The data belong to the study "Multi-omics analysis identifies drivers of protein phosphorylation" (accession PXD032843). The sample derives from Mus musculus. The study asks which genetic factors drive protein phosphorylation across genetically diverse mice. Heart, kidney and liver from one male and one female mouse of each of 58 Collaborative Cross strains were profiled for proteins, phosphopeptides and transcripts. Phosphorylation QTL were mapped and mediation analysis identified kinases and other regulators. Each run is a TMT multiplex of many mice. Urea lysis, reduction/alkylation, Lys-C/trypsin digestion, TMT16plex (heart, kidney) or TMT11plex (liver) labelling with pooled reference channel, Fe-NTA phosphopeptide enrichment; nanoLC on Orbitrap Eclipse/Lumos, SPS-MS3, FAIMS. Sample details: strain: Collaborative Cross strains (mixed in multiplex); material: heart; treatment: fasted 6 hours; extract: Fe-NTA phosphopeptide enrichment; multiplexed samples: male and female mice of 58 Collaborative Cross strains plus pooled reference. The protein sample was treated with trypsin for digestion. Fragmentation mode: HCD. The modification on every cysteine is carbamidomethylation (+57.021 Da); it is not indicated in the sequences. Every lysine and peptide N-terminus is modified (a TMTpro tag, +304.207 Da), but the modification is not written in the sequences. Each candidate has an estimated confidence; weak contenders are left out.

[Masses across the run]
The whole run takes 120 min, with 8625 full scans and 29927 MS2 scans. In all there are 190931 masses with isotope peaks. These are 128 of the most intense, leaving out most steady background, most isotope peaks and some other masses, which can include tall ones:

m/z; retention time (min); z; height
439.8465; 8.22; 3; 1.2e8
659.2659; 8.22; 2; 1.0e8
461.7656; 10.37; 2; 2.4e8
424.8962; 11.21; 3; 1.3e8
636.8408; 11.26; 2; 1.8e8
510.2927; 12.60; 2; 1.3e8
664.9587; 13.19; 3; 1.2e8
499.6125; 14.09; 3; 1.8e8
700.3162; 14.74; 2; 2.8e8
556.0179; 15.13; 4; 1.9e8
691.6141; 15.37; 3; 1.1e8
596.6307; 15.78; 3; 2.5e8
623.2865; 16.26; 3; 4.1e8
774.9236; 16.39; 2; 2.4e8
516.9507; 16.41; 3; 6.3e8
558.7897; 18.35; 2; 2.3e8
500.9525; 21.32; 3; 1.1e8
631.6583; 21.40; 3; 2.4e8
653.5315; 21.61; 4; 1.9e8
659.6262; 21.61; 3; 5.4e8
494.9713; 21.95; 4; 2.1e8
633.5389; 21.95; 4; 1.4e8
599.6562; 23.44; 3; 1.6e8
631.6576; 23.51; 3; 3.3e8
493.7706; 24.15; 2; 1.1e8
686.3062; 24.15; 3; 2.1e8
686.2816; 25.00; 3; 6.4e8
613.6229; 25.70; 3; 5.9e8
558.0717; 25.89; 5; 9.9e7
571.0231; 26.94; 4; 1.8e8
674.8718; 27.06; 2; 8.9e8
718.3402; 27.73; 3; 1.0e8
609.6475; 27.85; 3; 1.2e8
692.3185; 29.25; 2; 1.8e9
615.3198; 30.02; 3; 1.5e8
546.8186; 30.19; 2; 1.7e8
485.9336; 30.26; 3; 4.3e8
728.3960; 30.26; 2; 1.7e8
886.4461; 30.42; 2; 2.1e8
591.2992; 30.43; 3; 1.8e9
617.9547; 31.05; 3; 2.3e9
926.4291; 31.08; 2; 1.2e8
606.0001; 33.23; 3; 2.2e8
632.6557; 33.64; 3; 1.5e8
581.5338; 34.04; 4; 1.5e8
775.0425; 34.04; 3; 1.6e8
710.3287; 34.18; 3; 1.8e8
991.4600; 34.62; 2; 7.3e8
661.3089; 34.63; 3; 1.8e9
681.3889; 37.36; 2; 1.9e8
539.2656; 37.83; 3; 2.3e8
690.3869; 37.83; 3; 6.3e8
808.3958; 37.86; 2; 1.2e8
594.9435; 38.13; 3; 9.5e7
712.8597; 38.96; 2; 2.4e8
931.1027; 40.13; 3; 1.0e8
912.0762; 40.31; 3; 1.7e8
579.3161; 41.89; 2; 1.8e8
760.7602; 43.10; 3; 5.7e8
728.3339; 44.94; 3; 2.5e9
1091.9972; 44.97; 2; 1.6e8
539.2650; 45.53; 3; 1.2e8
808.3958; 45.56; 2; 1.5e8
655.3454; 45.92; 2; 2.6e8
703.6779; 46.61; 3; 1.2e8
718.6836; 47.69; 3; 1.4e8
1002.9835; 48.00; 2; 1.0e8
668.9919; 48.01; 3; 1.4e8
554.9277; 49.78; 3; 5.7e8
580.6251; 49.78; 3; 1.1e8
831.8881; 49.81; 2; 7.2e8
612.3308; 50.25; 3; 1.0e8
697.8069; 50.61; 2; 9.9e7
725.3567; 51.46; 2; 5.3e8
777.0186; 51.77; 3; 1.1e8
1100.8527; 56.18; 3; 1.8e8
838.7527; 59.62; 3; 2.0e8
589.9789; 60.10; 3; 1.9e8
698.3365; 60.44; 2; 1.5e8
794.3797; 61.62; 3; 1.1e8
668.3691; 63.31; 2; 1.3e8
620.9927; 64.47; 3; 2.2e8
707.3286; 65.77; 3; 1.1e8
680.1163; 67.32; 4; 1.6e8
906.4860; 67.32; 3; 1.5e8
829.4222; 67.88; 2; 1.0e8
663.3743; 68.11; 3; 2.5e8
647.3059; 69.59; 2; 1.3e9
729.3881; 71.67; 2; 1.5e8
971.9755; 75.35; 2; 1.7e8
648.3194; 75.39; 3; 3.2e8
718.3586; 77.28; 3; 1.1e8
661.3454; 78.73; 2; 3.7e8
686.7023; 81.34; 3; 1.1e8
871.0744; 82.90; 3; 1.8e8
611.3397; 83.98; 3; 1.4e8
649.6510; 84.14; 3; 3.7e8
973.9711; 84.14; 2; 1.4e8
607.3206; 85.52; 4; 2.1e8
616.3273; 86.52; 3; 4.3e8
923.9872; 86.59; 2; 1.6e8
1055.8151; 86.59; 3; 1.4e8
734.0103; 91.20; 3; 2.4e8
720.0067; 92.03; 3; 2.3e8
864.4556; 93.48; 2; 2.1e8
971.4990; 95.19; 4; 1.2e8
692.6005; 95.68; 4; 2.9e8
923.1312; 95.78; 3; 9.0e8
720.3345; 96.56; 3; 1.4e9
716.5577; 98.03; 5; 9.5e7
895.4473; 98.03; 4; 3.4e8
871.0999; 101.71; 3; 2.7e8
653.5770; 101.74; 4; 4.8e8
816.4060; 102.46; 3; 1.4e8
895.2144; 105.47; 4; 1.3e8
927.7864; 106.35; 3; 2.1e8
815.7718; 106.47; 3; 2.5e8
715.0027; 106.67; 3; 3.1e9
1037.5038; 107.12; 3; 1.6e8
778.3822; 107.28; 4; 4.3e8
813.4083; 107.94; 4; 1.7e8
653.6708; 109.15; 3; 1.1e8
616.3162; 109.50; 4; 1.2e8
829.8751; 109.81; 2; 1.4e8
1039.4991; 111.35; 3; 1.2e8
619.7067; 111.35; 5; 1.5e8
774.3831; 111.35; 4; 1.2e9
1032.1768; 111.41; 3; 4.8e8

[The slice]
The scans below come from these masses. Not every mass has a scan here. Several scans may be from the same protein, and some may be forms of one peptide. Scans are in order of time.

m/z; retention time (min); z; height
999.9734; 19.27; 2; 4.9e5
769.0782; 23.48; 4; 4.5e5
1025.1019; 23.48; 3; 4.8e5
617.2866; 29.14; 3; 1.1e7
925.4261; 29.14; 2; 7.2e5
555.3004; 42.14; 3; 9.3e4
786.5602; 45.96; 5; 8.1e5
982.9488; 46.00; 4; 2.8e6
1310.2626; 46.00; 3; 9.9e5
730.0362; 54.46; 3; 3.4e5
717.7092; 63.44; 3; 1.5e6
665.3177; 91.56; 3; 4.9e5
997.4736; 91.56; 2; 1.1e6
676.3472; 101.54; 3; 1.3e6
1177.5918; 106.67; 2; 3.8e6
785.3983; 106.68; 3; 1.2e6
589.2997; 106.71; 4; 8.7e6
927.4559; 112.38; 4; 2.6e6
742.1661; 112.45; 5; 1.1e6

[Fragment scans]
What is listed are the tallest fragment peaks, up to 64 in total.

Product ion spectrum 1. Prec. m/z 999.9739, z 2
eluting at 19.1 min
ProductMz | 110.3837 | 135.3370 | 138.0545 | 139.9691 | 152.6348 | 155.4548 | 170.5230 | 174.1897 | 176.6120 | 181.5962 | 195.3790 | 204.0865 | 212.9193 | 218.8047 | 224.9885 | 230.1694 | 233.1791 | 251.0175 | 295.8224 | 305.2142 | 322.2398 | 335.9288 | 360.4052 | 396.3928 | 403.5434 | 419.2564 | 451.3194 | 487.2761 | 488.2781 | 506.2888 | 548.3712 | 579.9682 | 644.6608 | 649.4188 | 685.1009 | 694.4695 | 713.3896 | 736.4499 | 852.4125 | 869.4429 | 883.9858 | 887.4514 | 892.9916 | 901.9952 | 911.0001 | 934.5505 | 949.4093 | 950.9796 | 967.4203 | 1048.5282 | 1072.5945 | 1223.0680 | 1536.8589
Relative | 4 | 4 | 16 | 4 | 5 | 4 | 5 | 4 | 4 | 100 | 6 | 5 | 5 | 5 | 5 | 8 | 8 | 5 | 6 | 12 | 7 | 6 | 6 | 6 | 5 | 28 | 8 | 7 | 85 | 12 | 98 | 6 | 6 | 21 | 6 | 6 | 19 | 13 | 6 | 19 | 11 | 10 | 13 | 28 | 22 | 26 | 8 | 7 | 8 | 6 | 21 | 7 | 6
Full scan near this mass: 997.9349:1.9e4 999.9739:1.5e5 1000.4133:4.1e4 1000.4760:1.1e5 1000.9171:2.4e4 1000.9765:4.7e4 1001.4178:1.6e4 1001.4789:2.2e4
Identified fragments: [(548.3712, "y2+"), (488.2781, "b2-H3PO4+"), (419.2564, "b1+"), (934.5505, "y6+"), (649.4188, "y3+"), (713.3896, "b4-H3PO4+"), (736.4499, "y4+"), (305.2142, "whole tag"), (967.4203, "b6-H3PO4+"), (451.3194, "y1+"), (950.9796, "prec-H3PO4++")]
Potential peptides:
1) NS[+79.9663]PQSS[+79.9663]PTSTPK | low
2) NSPQS[+79.9663]S[+79.9663]PTSTPK | very low
3) NS[+79.9663]PQS[+79.9663]SPTSTPK | very low
Localization is not certain.

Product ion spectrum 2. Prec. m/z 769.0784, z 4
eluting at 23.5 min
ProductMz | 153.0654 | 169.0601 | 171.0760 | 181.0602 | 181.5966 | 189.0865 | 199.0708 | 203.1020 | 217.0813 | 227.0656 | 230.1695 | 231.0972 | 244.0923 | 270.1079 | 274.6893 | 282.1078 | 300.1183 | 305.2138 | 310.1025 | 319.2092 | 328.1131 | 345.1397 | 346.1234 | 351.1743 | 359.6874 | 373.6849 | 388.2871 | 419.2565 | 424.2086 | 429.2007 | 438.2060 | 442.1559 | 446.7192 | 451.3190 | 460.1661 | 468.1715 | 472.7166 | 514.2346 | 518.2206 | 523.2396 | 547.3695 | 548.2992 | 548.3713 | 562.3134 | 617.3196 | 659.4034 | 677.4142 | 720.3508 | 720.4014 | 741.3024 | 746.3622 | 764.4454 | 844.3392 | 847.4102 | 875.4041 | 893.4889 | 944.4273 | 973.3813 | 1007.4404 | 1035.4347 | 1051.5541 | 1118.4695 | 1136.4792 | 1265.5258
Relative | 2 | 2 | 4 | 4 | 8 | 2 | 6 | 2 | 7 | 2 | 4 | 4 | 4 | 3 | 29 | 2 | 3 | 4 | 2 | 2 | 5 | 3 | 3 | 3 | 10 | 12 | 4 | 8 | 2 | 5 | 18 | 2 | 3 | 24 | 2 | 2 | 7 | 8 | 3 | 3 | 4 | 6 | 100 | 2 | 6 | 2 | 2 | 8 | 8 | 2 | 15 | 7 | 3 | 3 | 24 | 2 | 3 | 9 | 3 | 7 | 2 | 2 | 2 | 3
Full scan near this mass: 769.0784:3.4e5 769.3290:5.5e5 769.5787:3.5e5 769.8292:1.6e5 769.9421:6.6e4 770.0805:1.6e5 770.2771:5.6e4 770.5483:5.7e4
Identified fragments: [(548.3713, "y2+"), (274.6893, "y2++"), (875.4041, "b5-H3PO4+"), (451.3190, "y1+"), (746.3622, "b4-H3PO4+"), (973.3813, "b5+"), (419.2565, "b1+"), (764.4454, "y4+"), (217.0813, "DT internal"), (1035.4347, "b6-H3PO4+"), (199.0708, "DT-H2O internal"), (617.3196, "b3-H3PO4+"), (548.2992, "b2+"), (328.1131, "TED-H2O internal"), (231.0972, "TE internal"), (244.0923, "DQ internal"), (305.2138, "whole tag"), (346.1234, "TED internal"), (345.1397, "TDQ internal"), (1265.5258, "b8-H3PO4+"), (844.3392, "b4+"), (659.4034, "y3-H2O+"), (677.4142, "y3+"), (460.1661, "DTDQ internal"), (893.4889, "y5+"), (1051.5541, "y7+"), (203.1020, "TE-CO internal"), (189.0865, "DT-CO internal"), (1136.4792, "b7-H3PO4+")]
Potential peptides:
1) NES[+79.9663]EECTEDTDQAEGTESEPK | very high

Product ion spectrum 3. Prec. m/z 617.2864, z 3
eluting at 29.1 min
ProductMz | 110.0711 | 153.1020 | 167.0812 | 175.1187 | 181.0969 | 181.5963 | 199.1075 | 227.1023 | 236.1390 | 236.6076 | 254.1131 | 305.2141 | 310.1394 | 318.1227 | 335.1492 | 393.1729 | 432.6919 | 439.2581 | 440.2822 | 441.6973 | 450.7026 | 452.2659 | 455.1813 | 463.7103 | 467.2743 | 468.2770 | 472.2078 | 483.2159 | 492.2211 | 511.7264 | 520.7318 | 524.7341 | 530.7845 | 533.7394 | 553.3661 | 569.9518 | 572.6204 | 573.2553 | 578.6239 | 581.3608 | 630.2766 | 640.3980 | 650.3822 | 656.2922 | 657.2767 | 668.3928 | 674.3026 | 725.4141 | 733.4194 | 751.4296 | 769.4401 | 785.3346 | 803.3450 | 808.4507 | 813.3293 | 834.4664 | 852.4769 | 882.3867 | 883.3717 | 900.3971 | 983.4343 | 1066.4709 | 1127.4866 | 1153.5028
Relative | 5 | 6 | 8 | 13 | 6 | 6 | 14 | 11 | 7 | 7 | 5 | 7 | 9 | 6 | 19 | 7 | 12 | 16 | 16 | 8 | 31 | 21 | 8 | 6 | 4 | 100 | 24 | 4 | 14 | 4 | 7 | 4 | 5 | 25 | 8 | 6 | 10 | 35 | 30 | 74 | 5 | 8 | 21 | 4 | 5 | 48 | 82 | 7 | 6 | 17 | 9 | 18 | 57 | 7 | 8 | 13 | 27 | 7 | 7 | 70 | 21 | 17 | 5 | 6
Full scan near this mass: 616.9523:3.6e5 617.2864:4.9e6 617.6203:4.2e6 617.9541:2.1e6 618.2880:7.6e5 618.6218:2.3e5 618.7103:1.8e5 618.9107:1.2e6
Identified fragments: [(468.2770, "b1+"), (674.3026, "y5+"), (581.3608, "b2+"), (900.3971, "y7+"), (803.3450, "y6+"), (668.3928, "b3+"), (573.2553, "y4+"), (450.7026, "y7++"), (852.4769, "b5-H3PO4+"), (472.2078, "y3+"), (650.3822, "b3-H2O+"), (983.4343, "y8-H3PO4+"), (335.1492, "y2+"), (785.3346, "y6-H2O+"), (751.4296, "b4-H2O+"), (440.2822, "a1+"), (199.1075, "PE-CO internal"), (492.2211, "y8-H3PO4++"), (175.1187, "y1+"), (227.1023, "PE internal"), (769.4401, "b4+"), (553.3661, "a2+"), (640.3980, "a3+"), (441.6973, "y7-H2O++"), (455.1813, "y3-NH3+"), (305.2141, "whole tag"), (882.3867, "y7-H2O+"), (393.1729, "y6-H2O++"), (236.6076, "y3++"), (883.3717, "y7-NH3+"), (318.1227, "y2-NH3+"), (110.0711, "imm(H)"), (657.2767, "y5-NH3+"), (656.2922, "y5-H2O+")]
Potential peptides:
1) YLSTT[+79.9663]PETTHCR | very high

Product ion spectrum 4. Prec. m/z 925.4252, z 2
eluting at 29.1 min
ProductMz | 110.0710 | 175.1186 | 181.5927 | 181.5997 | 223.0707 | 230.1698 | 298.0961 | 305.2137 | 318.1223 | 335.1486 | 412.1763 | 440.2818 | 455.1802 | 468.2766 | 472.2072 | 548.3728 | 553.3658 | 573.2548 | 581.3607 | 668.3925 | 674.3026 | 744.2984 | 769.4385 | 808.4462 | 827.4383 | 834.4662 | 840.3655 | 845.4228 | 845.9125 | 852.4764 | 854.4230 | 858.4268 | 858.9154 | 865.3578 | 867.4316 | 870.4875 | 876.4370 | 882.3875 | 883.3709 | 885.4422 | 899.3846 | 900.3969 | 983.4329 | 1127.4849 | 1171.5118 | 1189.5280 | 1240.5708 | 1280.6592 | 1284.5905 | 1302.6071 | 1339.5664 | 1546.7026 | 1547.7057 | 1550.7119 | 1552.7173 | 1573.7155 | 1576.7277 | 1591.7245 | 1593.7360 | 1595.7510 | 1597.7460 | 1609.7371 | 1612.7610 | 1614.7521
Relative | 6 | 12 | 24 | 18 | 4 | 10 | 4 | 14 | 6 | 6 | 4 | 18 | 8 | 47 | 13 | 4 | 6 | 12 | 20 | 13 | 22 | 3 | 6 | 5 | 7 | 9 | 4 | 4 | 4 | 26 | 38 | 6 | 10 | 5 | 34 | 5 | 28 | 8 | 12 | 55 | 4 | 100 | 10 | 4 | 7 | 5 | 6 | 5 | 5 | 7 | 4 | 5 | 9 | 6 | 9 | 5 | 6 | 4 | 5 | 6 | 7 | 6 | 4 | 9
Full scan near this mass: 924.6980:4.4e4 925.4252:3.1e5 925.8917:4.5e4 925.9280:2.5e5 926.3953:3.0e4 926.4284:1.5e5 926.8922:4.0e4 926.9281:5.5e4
Same neutral mass as scan 3, at another charge and at about the same time. The peaks in common include scan 3's b3+, b4+, y1+, y2+, y3+, y4+, y5+ and y7+.
Identified fragments: [(900.3969, "y7+"), (468.2766, "b1+"), (876.4370, "prec-H3PO4++"), (852.4764, "b5-H3PO4+"), (674.3026, "y5+"), (581.3607, "b2+"), (440.2818, "a1+"), (305.2137, "whole tag"), (668.3925, "b3+"), (472.2072, "y3+"), (883.3709, "y7-NH3+"), (175.1186, "y1+"), (573.2548, "y4+"), (983.4329, "y8-H3PO4+"), (882.3875, "y7-H2O+"), (455.1802, "y3-NH3+"), (1171.5118, "y10-H3PO4+"), (335.1486, "y2+"), (318.1223, "y2-NH3+"), (553.3658, "a2+"), (769.4385, "b4+"), (110.0710, "imm(H)"), (1284.5905, "y11-H3PO4+"), (1280.6592, "b9-H3PO4+"), (298.0961, "HC internal")]
Potential peptides:
1) YLSTT[+79.9663]PETTHCR | very high

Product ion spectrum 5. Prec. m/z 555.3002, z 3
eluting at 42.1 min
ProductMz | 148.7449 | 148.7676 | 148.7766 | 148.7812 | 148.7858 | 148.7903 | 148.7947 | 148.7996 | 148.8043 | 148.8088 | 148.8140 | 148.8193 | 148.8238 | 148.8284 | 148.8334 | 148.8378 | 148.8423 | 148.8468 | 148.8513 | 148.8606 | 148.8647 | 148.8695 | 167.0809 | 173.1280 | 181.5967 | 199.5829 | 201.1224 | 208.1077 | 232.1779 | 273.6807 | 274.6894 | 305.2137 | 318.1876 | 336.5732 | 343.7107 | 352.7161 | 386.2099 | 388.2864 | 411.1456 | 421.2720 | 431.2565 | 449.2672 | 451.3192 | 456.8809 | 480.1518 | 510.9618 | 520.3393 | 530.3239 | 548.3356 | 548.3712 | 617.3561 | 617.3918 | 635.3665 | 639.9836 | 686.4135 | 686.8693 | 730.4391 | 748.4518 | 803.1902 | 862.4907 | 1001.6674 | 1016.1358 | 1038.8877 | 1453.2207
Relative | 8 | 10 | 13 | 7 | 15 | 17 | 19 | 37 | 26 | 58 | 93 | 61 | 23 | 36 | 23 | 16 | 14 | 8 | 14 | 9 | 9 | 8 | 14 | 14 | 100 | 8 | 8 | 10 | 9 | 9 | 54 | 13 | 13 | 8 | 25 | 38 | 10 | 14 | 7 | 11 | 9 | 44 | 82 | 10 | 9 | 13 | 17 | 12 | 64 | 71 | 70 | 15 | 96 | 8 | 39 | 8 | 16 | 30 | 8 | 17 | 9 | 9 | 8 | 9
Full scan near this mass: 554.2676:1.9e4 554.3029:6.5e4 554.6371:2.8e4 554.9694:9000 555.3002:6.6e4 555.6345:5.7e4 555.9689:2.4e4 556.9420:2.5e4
Identified fragments: [(635.3665, "b4+"), (451.3192, "y1+"), (548.3712, "y2+"), (617.3561, "b4-H2O+"), (548.3356, "b3+"), (274.6894, "y2++"), (449.2672, "b2+"), (352.7161, "y4-H3PO4++"), (748.4518, "b5+"), (862.4907, "b6+"), (520.3393, "a3+"), (730.4391, "b5-H2O+"), (617.3918, "y3-H3PO4+"), (173.1280, "SL-CO internal"), (305.2137, "whole tag"), (530.3239, "b3-H2O+"), (421.2720, "a2+"), (431.2565, "b2-H2O+"), (201.1224, "SL internal")]
Potential peptides:
1) GSVSLNSS[+79.9663]PK | high

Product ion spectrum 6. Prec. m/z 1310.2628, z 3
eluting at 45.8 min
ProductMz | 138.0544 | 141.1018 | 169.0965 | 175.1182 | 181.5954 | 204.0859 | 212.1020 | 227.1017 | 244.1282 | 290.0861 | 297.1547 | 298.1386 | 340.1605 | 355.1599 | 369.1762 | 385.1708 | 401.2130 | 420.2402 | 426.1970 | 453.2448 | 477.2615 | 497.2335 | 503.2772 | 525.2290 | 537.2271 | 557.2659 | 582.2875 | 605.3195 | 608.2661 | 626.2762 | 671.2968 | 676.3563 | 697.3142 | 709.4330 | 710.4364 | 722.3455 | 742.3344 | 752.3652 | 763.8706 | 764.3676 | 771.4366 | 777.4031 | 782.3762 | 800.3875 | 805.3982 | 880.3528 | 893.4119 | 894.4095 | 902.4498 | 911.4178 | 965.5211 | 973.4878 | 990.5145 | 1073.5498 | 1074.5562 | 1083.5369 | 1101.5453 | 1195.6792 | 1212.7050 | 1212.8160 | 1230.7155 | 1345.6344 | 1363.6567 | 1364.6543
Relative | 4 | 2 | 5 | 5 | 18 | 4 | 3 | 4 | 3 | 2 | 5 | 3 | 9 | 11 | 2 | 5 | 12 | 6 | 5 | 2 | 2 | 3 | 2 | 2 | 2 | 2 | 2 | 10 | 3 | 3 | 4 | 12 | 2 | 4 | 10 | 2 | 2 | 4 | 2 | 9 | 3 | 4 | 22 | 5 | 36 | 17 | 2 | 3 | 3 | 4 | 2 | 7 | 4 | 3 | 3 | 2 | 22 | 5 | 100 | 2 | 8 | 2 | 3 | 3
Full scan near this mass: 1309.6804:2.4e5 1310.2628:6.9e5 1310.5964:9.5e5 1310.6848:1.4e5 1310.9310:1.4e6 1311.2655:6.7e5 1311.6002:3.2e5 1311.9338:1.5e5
Identified fragments: [(805.3982, "b5+"), (782.3762, "y8-H3PO4+"), (1101.5453, "b8+"), (880.3528, "y8+"), (401.2130, "y3+"), (676.3563, "b4+"), (355.1599, "QPE internal"), (605.3195, "b3+"), (340.1605, "QPN internal"), (973.4878, "b7+"), (420.2402, "b1+"), (426.1970, "QAEP internal"), (297.1547, "PAQ internal"), (175.1182, "y1+"), (385.1708, "PAES internal"), (911.4178, "y9-H3PO4+"), (777.4031, "a5+"), (298.1386, "AEP internal"), (1364.6543, "y13-H3PO4+ isotope"), (1074.5562, "a8+ isotope"), (497.2335, "PEQAA internal"), (1073.5498, "a8+"), (1363.6567, "y13-H3PO4+"), (626.2762, "PEQAAE internal"), (902.4498, "b6+"), (1083.5369, "b8-H2O+"), (477.2615, "b2+"), (582.2875, "PNQLE internal"), (369.1762, "AEPA internal"), (557.2659, "y5-H3PO4+"), (453.2448, "PNQL internal")]
Potential peptides:
1) DGQAEPAQPEQAAEAPAESSAQPNQLEPGASS[+79.9663]PER | moderate
2) DGQAEPAQPEQAAEAPAESSAQPNQLEPGAS[+79.9663]SPER | very low
Localization is not certain.

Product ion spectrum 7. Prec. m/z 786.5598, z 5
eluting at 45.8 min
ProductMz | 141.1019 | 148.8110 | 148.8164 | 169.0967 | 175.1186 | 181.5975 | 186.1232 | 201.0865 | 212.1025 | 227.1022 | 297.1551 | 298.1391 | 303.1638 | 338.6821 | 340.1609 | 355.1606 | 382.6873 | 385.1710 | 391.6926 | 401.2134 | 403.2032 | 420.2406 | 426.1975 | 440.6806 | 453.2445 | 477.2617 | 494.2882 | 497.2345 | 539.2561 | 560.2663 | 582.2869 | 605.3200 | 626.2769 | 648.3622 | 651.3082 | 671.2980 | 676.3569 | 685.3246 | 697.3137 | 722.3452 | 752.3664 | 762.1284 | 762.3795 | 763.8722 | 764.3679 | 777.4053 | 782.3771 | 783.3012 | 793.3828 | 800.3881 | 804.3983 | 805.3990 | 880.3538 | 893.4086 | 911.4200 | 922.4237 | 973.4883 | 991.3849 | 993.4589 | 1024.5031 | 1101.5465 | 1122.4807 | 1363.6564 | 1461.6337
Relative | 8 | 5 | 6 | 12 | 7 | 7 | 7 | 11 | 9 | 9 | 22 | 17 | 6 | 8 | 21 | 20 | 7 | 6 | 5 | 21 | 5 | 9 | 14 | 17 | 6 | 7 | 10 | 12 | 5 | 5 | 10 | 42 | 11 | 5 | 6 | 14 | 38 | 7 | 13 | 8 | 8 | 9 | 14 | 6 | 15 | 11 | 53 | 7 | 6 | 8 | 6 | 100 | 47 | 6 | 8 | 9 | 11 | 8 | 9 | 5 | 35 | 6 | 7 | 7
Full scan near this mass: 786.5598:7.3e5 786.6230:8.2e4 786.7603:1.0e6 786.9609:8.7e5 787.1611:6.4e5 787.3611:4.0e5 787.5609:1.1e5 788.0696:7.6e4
Identified fragments: [(805.3990, "b5+"), (782.3771, "y8-H3PO4+"), (880.3538, "y8+"), (605.3200, "b3+"), (676.3569, "b4+"), (1101.5465, "b8+"), (297.1551, "PAQ internal"), (340.1609, "QPN internal"), (401.2134, "y3+"), (355.1606, "QPE internal"), (298.1391, "AEP internal"), (440.6806, "y8++"), (426.1975, "QAEP internal"), (497.2345, "PEQAA internal"), (169.0967, "PA internal"), (201.0865, "AE internal"), (973.4883, "b7+"), (626.2769, "PEQAAE internal"), (777.4053, "a5+"), (582.2869, "PNQLE internal"), (420.2406, "b1+"), (227.1022, "EP internal"), (212.1025, "PN internal"), (911.4200, "y9-H3PO4+"), (991.3849, "y9-H2O+"), (141.1019, "PA-CO internal"), (1363.6564, "y13-H3PO4+"), (1461.6337, "y13+"), (477.2617, "b2+"), (175.1186, "y1+"), (783.3012, "y7+"), (685.3246, "y7-H3PO4+"), (453.2445, "PNQL internal"), (651.3082, "PAQPEQ internal"), (1122.4807, "y10+"), (385.1710, "PAES internal"), (391.6926, "y8-H3PO4++"), (1024.5031, "y10-H3PO4+"), (648.3622, "a4+")]
Potential peptides:
1) DGQAEPAQPEQAAEAPAESSAQPNQLEPGASS[+79.9663]PER | moderate
2) DGQAEPAQPEQAAEAPAESSAQPNQLEPGAS[+79.9663]SPER | very low
Localization is not certain.

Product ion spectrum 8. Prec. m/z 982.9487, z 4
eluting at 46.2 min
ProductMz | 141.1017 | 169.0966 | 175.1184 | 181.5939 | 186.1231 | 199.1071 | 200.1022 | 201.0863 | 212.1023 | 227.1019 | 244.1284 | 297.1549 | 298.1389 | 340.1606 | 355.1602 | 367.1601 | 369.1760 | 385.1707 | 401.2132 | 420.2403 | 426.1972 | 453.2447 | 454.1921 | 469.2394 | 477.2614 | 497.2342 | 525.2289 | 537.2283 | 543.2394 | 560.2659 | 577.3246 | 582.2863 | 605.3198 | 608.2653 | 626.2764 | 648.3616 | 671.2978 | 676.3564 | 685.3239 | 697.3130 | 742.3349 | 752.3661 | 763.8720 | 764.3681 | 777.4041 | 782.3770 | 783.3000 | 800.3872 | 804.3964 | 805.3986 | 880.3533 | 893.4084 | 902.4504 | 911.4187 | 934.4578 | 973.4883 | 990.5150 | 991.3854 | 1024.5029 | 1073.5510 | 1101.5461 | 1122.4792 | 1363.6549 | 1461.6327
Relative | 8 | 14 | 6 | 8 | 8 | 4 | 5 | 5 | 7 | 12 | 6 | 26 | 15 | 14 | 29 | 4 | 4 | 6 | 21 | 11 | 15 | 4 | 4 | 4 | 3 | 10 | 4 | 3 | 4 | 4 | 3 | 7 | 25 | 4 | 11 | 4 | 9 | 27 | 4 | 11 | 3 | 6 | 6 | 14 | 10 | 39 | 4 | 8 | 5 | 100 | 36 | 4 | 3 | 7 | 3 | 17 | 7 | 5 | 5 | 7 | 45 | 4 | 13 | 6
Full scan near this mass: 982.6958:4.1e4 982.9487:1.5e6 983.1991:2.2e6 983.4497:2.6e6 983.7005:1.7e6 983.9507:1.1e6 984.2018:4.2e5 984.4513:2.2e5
Identified fragments: [(805.3986, "b5+"), (1101.5461, "b8+"), (782.3770, "y8-H3PO4+"), (880.3533, "y8+"), (355.1602, "QPE internal"), (676.3564, "b4+"), (297.1549, "PAQ internal"), (605.3198, "b3+"), (401.2132, "y3+"), (973.4883, "b7+"), (426.1972, "QAEP internal"), (298.1389, "AEP internal"), (340.1606, "QPN internal"), (169.0966, "PA internal"), (1363.6549, "y13-H3PO4+"), (227.1019, "EP internal"), (626.2764, "PEQAAE internal"), (420.2403, "b1+"), (497.2342, "PEQAA internal"), (777.4041, "a5+"), (141.1017, "PA-CO internal"), (1073.5510, "a8+"), (212.1023, "PN internal"), (911.4187, "y9-H3PO4+"), (582.2863, "PNQLE internal"), (1461.6327, "y13+"), (175.1184, "y1+"), (385.1707, "PAES internal"), (991.3854, "y9-H2O+"), (200.1022, "QA internal"), (201.0863, "AE internal"), (1024.5029, "y10-H3PO4+"), (648.3616, "a4+"), (543.2394, "PAESSA internal"), (369.1760, "AEPA internal"), (1122.4792, "y10+"), (685.3239, "y7-H3PO4+"), (783.3000, "y7+"), (199.1071, "EP-CO internal"), (453.2447, "PNQL internal"), (902.4504, "b6+"), (477.2614, "b2+"), (577.3246, "a3+")]
Potential peptides:
1) DGQAEPAQPEQAAEAPAESSAQPNQLEPGASS[+79.9663]PER | moderate
2) DGQAEPAQPEQAAEAPAESSAQPNQLEPGAS[+79.9663]SPER | very low
Localization is not certain.

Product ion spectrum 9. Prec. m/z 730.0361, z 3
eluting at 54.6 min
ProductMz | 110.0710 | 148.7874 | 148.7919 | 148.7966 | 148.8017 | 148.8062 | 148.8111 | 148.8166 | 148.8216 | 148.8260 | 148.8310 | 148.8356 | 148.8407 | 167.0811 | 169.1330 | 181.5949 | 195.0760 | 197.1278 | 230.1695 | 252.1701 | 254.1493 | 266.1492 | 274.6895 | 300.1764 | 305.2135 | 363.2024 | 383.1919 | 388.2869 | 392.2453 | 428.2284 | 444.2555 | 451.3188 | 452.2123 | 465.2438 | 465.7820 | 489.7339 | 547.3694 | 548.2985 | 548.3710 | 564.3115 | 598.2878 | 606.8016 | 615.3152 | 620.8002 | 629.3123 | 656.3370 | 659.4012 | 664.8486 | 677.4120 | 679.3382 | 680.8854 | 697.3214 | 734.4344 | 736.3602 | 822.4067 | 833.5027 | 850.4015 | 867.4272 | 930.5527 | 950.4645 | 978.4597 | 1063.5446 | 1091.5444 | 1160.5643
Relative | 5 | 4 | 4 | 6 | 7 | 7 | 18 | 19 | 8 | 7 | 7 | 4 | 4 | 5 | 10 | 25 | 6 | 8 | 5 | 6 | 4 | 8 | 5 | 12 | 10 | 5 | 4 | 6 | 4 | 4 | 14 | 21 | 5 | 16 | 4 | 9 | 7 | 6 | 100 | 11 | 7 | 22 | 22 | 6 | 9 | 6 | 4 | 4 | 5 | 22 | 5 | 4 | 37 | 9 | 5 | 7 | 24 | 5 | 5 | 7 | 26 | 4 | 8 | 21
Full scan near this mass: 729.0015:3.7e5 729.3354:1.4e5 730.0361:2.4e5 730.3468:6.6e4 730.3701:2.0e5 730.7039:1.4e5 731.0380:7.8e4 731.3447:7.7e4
Identified fragments: [(548.3710, "y2+"), (734.4344, "y4+"), (978.4597, "b6+"), (850.4015, "b5+"), (679.3382, "b3+"), (1160.5643, "b8-H3PO4+"), (451.3188, "y1+"), (465.2438, "b1+"), (564.3115, "b2+"), (305.2135, "whole tag"), (169.1330, "PV-CO internal"), (736.3602, "b4+"), (1091.5444, "b7+"), (197.1278, "PV internal"), (950.4645, "a6+"), (833.5027, "y5+"), (822.4067, "a5+"), (274.6895, "y2++"), (677.4120, "y3+"), (930.5527, "y6+"), (383.1919, "PVGE internal"), (659.4012, "y3-H2O+"), (465.7820, "y6++"), (1063.5446, "a7+"), (254.1493, "PVG internal")]
Potential peptides:
1) CVDGNQLS[+79.9663]PVGEPK | very high

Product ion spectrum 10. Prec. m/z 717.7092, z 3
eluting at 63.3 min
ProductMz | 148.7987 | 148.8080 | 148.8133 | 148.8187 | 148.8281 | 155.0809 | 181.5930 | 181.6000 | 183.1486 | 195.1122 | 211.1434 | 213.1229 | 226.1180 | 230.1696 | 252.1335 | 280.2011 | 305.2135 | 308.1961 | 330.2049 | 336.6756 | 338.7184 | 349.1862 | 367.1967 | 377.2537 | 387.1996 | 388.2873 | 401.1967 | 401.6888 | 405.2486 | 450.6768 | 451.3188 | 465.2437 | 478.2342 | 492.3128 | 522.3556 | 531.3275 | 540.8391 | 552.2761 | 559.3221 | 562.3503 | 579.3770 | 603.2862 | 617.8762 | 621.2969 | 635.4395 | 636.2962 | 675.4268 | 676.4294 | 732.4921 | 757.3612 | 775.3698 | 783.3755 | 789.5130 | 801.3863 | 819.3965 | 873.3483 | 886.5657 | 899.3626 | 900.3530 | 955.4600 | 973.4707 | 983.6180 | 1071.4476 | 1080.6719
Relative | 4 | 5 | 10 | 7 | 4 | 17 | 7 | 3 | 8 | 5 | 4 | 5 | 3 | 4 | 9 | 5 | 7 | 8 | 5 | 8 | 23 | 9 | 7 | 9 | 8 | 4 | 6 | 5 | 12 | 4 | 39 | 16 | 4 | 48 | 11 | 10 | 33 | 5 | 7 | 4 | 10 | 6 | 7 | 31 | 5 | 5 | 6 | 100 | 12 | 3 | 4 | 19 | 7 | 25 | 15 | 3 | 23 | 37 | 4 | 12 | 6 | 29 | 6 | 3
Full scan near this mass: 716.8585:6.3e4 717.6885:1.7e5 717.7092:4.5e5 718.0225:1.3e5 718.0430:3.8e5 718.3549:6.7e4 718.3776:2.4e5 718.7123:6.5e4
Identified fragments: [(676.4294, "y3+"), (492.3128, "y6++"), (451.3188, "y1+"), (899.3626, "b5-H2O+"), (540.8391, "y7++"), (621.2969, "b3-H3PO4+"), (983.6180, "y6+"), (886.5657, "y5+"), (338.7184, "y3++"), (155.0809, "PG internal"), (465.2437, "b1+"), (819.3965, "b5-H3PO4+"), (405.2486, "PPPL internal"), (579.3770, "y2+"), (349.1862, "PGPP internal"), (252.1335, "PGP internal"), (183.1486, "PL-CO internal"), (308.1961, "PPL internal"), (559.3221, "PGPPPL internal"), (305.2135, "whole tag"), (789.5130, "y4+"), (617.8762, "y9++"), (973.4707, "b7-H3PO4+"), (1071.4476, "b7+"), (552.2761, "b2+"), (195.1122, "PP internal"), (330.2049, "y3-NH3++"), (562.3503, "y2-NH3+"), (211.1434, "PL internal"), (1080.6719, "y7+"), (226.1180, "PQ internal")]
Potential peptides:
1) CSS[+79.9663]PTPGPPPLPQK | very high

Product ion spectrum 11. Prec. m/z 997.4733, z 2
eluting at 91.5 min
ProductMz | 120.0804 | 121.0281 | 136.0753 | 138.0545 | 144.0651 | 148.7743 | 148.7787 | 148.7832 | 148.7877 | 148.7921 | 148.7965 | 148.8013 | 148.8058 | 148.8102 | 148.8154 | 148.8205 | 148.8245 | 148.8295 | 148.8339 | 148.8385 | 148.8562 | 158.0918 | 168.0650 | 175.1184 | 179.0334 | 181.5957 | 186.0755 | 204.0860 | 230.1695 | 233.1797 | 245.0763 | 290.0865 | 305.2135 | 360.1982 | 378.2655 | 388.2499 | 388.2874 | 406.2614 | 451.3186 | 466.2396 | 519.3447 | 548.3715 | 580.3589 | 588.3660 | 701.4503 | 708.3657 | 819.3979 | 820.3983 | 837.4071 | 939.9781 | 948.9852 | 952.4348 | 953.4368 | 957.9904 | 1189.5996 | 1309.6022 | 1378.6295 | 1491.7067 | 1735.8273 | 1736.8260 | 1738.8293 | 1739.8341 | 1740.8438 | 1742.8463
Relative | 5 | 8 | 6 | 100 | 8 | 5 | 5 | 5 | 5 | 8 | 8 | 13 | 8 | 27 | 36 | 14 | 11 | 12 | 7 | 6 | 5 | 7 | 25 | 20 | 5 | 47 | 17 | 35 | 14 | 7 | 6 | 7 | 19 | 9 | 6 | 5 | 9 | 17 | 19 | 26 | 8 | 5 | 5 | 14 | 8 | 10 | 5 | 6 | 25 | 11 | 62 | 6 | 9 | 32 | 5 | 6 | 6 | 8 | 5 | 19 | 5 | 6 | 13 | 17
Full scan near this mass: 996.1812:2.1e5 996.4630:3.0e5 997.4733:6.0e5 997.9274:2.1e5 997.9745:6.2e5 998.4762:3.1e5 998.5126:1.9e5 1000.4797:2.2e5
Identified fragments: [(466.2396, "y4+"), (837.4071, "y7+"), (175.1184, "y1+"), (305.2135, "whole tag"), (406.2614, "b1+"), (588.3660, "b3-H3PO4+"), (708.3657, "y6+"), (519.3447, "b2+"), (701.4503, "b4-H3PO4+"), (158.0918, "y1-NH3+"), (952.4348, "y8+"), (378.2655, "a1+"), (819.3979, "y7-H2O+"), (120.0804, "imm(F)")]
Potential peptides:
1) TLS[+79.9663]INEDEIEGSFR | very high

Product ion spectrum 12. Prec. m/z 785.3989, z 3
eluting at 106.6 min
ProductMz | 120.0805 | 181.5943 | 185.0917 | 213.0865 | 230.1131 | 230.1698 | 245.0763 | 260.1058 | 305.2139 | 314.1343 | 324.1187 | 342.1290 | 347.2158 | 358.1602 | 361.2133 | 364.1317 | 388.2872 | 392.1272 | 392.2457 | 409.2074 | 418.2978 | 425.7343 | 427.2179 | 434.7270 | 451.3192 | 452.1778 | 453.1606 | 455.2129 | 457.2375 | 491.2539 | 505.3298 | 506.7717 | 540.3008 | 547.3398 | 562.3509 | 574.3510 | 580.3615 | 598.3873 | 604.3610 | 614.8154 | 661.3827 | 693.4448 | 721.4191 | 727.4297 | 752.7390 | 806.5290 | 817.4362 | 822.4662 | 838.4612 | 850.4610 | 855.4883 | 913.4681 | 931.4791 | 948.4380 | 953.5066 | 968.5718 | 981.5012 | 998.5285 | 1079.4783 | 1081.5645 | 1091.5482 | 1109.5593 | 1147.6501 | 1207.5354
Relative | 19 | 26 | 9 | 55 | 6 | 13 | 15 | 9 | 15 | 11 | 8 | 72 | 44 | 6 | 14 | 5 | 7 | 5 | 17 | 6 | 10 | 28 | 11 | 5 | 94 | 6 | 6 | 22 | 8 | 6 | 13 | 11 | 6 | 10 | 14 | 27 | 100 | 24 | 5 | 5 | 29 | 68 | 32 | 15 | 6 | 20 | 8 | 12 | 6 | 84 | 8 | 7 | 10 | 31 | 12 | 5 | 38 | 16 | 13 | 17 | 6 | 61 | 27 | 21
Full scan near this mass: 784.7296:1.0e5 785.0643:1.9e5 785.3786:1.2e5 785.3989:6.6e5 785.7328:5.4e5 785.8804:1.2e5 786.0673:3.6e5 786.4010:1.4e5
Identified fragments: [(580.3615, "y2+"), (451.3192, "y1+"), (850.4610, "b5-H3PO4+"), (342.1290, "PDE internal"), (693.4448, "y3+"), (1109.5593, "b7-H3PO4+"), (213.0865, "PD internal"), (981.5012, "b6-H3PO4+"), (721.4191, "b4-H3PO4+"), (948.4380, "b5+"), (1147.6501, "y7+"), (574.3510, "b3-H3PO4+"), (455.2129, "PDEL internal"), (1207.5354, "b7+"), (806.5290, "y4+"), (120.0805, "imm(F)"), (392.2457, "b1+"), (305.2139, "whole tag"), (245.0763, "DE internal"), (562.3509, "y2-H2O+"), (505.3298, "b2+"), (1079.4783, "b6+"), (260.1058, "MQ internal"), (185.0917, "PD-CO internal"), (324.1187, "PDE-H2O internal"), (358.1602, "DEL internal"), (752.7390, "prec-H3PO4+++")]
Potential peptides:
1) SLS[+79.9663]FEMQPDELLEK | very high

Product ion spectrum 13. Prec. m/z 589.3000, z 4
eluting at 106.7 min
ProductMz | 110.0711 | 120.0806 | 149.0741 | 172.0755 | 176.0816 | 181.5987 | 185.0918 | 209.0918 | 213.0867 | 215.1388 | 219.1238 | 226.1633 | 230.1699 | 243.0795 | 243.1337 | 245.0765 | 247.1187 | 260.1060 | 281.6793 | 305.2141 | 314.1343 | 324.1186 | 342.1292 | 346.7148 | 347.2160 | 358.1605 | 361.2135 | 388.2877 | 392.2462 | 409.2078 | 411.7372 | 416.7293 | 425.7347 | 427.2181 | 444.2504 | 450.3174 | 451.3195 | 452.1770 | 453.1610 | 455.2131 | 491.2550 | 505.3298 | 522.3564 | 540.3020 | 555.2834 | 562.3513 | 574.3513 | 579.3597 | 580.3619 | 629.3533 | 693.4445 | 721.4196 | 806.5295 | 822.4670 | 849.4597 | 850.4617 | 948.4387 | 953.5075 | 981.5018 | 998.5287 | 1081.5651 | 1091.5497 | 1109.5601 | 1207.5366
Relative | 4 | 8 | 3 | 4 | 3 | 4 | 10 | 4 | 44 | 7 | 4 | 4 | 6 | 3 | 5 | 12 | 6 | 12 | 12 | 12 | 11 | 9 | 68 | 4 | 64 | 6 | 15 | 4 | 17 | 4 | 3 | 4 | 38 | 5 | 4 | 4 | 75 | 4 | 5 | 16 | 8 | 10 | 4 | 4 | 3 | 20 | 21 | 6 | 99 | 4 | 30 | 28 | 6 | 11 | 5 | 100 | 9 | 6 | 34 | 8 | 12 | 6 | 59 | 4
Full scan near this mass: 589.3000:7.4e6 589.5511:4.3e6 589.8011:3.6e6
The same neutral mass as scan 12, at another charge and at about the same time. Recurring here: scan 12's b1+, b2+, b5+, b7+, y1+, y2+, y3+ and y4+.
Identified fragments: [(850.4617, "b5-H3PO4+"), (580.3619, "y2+"), (451.3195, "y1+"), (342.1292, "PDE internal"), (1109.5601, "b7-H3PO4+"), (213.0867, "PD internal"), (981.5018, "b6-H3PO4+"), (693.4445, "y3+"), (721.4196, "b4-H3PO4+"), (574.3513, "b3-H3PO4+"), (562.3513, "y2-H2O+"), (392.2462, "b1+"), (455.2131, "PDEL internal"), (245.0765, "DE internal"), (305.2141, "whole tag"), (281.6793, "y2-H2O++"), (260.1060, "MQ internal"), (505.3298, "b2+"), (185.0918, "PD-CO internal"), (948.4387, "b5+"), (324.1186, "PDE-H2O internal"), (120.0806, "imm(F)"), (215.1388, "EL-CO internal"), (358.1605, "DEL internal"), (806.5295, "y4+"), (243.1337, "EL internal"), (1207.5366, "b7+"), (226.1633, "y1++"), (629.3533, "y8-H2O++")]
Potential peptides:
1) SLS[+79.9663]FEMQPDELLEK | very high

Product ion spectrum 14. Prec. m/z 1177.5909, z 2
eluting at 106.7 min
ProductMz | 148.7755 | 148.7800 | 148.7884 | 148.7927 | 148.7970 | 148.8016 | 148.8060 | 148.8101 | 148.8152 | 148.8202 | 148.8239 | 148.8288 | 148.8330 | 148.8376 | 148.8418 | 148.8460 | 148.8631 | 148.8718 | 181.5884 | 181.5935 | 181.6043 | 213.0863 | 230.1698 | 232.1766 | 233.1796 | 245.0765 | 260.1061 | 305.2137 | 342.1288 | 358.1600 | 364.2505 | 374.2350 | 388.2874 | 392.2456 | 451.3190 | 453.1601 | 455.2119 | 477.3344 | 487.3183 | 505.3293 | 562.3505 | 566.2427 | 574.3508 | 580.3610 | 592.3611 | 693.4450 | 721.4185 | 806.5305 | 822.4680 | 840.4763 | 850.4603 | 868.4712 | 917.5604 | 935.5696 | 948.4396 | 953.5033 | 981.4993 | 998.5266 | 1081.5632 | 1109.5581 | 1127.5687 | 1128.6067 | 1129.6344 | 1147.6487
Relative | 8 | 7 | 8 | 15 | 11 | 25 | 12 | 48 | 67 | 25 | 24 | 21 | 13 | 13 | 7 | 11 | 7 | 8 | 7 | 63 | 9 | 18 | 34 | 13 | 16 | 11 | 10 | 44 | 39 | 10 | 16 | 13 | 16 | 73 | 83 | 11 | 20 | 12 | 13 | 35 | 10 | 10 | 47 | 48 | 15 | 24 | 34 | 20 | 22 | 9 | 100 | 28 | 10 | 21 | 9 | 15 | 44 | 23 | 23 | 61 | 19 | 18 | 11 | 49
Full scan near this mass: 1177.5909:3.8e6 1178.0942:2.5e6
The same neutral mass as scan 13, at another charge and at about the same time. Shared peaks include that scan's b1+, b2+, b5+, y1+, y2+, y3+ and y4+.
Identified fragments: [(850.4603, "b5-H3PO4+"), (451.3190, "y1+"), (392.2456, "b1+"), (1109.5581, "b7-H3PO4+"), (1147.6487, "y7+"), (580.3610, "y2+"), (574.3508, "b3-H3PO4+"), (305.2137, "whole tag"), (981.4993, "b6-H3PO4+"), (342.1288, "PDE internal"), (505.3293, "b2+"), (721.4185, "b4-H3PO4+"), (693.4450, "y3+"), (935.5696, "y5+"), (806.5305, "y4+"), (455.2119, "PDEL internal"), (1128.6067, "prec-H3PO4++"), (213.0863, "PD internal"), (364.2505, "a1+"), (487.3183, "b2-H2O+"), (477.3344, "a2+"), (1129.6344, "y7-H2O+"), (245.0765, "DE internal"), (358.1600, "DEL internal"), (562.3505, "y2-H2O+"), (917.5604, "y5-H2O+"), (260.1061, "MQ internal"), (948.4396, "b5+")]
Potential peptides:
1) SLS[+79.9663]FEMQPDELLEK | very high

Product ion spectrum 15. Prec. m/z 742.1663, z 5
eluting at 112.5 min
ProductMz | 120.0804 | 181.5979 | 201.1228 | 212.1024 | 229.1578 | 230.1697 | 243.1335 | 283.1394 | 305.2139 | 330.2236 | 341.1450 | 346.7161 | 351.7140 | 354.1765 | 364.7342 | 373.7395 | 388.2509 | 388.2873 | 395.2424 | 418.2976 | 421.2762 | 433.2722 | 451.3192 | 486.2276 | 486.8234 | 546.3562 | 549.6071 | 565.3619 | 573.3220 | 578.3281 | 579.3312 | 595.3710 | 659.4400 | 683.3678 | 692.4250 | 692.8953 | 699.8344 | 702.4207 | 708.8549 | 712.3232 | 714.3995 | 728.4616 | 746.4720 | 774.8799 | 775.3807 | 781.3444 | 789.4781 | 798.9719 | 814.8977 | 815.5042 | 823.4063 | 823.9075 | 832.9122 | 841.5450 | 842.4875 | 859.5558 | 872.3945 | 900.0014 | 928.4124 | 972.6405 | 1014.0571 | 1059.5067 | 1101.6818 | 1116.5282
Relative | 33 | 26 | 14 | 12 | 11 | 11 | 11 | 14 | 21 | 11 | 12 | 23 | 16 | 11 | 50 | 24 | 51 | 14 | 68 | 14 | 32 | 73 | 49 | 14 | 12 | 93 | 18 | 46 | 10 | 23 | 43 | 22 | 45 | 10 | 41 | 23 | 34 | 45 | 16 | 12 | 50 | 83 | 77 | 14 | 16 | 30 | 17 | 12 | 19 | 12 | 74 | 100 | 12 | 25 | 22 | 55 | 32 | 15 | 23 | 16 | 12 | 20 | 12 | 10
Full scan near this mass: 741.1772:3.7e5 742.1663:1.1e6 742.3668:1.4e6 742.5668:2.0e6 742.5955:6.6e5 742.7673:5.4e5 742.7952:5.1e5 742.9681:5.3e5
Identified fragments: [(823.9075, "y11-H3PO4++ isotope"), (546.3562, "b2+"), (728.4616, "b4-H2O+"), (746.4720, "b4+"), (823.4063, "y11-H3PO4++"), (433.2722, "b1+"), (859.5558, "b5+"), (451.3192, "y1+"), (565.3619, "y2+"), (659.4400, "b3+"), (702.4207, "y3+"), (120.0804, "imm(F)"), (872.3945, "y11++"), (841.5450, "b5-H2O+"), (305.2139, "whole tag"), (351.7140, "y3++"), (775.3807, "y10-H3PO4++ isotope"), (972.6405, "b6+"), (774.8799, "y10-H3PO4++"), (201.1228, "IS internal"), (815.5042, "y4+"), (341.1450, "PDQ internal"), (1101.6818, "b7+"), (243.1335, "LE internal"), (573.3220, "y7-H3PO4++")]
Potential peptides:
1) QIISILESMSNDTNLPDQCNS[+79.9663]FLHNK | very high

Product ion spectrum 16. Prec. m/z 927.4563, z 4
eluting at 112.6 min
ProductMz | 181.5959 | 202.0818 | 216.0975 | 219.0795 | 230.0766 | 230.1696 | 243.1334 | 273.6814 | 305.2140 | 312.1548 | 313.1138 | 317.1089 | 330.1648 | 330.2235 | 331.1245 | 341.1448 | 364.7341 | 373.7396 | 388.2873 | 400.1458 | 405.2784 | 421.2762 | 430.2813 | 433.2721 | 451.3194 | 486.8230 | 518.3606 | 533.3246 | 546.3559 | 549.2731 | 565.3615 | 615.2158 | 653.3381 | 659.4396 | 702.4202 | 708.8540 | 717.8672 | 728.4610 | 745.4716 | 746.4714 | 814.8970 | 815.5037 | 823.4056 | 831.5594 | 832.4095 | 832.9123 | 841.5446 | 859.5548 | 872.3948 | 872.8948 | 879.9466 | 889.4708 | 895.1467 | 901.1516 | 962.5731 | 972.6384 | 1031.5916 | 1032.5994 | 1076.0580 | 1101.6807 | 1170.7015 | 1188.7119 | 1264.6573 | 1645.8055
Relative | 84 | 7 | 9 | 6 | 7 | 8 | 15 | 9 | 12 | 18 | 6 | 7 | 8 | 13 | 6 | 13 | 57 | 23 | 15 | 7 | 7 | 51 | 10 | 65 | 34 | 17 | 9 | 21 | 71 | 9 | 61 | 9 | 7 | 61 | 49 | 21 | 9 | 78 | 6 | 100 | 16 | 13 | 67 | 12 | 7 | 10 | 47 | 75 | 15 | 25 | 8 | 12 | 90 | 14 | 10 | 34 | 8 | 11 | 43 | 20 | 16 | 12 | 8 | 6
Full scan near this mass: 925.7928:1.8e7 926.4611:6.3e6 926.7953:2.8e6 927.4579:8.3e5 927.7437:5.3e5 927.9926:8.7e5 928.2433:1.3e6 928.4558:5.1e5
The same neutral mass as scan 15, in a different charge state and at about the same time. Shared peaks include scan 15's b5+, b6+, b7+, y1+, y2+, y3+, y4+ and y11++.
Identified fragments: [(746.4714, "b4+"), (728.4610, "b4-H2O+"), (859.5548, "b5+"), (546.3559, "b2+"), (823.4056, "y11-H3PO4++"), (433.2721, "b1+"), (659.4396, "b3+"), (565.3615, "y2+"), (702.4202, "y3+"), (841.5446, "b5-H2O+"), (451.3194, "y1+"), (972.6384, "b6+"), (872.8948, "y11++ isotope"), (1101.6807, "b7+"), (312.1548, "LES-H2O internal"), (1170.7015, "b8-H2O+"), (872.3948, "y11++"), (243.1334, "LE internal"), (815.5037, "y4+"), (341.1448, "PDQ internal"), (305.2140, "whole tag"), (1188.7119, "b8+"), (831.5594, "a5+"), (962.5731, "y5+"), (518.3606, "a2+"), (216.0975, "TN internal"), (615.2158, "PDQCN internal"), (1031.5916, "y6-H3PO4+"), (330.1648, "LES internal"), (879.9466, "y12-H3PO4++"), (405.2784, "a1+"), (653.3381, "y8-H3PO4++"), (317.1089, "SND internal"), (230.0766, "ND internal"), (202.0818, "SN internal"), (219.0795, "SM internal"), (313.1138, "NDT-H2O internal"), (1645.8055, "y11-H3PO4+"), (331.1245, "NDT internal")]
Potential peptides:
1) QIISILESMSNDTNLPDQCNS[+79.9663]FLHNK | very high

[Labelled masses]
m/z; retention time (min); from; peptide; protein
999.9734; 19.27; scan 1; NS[+79.9663]PQSS[+79.9663]PTSTPK (site uncertain); Ivns1abp
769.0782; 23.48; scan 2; NES[+79.9663]EECTEDTDQAEGTESEPK; Zbtb20
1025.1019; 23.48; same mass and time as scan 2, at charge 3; NES[+79.9663]EECTEDTDQAEGTESEPK; Zbtb20
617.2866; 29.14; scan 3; YLSTT[+79.9663]PETTHCR; Zbtb20
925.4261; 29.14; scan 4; YLSTT[+79.9663]PETTHCR; Zbtb20
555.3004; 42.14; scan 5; GSVSLNSS[+79.9663]PK; Map3k20
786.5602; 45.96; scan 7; DGQAEPAQPEQAAEAPAESSAQPNQLEPGASS[+79.9663]PER (site uncertain); Zbtb20
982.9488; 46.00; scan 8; DGQAEPAQPEQAAEAPAESSAQPNQLEPGASS[+79.9663]PER (site uncertain); Zbtb20
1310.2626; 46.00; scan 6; DGQAEPAQPEQAAEAPAESSAQPNQLEPGASS[+79.9663]PER (site uncertain); Zbtb20
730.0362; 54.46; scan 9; CVDGNQLS[+79.9663]PVGEPK; Ppfibp2
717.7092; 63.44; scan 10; CSS[+79.9663]PTPGPPPLPQK; Ppfibp2
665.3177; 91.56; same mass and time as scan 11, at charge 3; TLS[+79.9663]INEDEIEGSFR; Ppfibp2
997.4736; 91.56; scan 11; TLS[+79.9663]INEDEIEGSFR; Ppfibp2
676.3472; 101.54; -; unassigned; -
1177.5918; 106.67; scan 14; SLS[+79.9663]FEMQPDELLEK; Ivns1abp
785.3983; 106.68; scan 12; SLS[+79.9663]FEMQPDELLEK; Ivns1abp
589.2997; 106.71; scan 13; SLS[+79.9663]FEMQPDELLEK; Ivns1abp
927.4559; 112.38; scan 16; QIISILESMSNDTNLPDQCNS[+79.9663]FLHNK; Map3k20
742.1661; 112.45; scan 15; QIISILESMSNDTNLPDQCNS[+79.9663]FLHNK; Map3k20

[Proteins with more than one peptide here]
- Scans 1, 12, 13 and 14: 2 peptides of Influenza virus NS1A-binding protein homolog (Ivns1abp, Q920Q8). These scans cover residues 321-332 and 336-349 of its 642 residues.
- Scans 2, 3, 4, 6, 7 and 8: 3 peptides of Zinc finger and BTB domain-containing protein 20 (Zbtb20, Q8K0L9). These scans cover residues 301-312, 351-371 and 401-435 of its 741 residues.
- Scans 5, 15 and 16: 2 peptides of Mitogen-activated protein kinase kinase kinase 20 (Map3k20, Q9ESL4). These scans cover residues 255-280 and 684-693 of its 802 residues.
- Scans 9, 10 and 11: 3 peptides of Liprin-beta-2 (Ppfibp2, O35711). These scans cover residues 326-339, 360-373 and 398-411 of its 882 residues.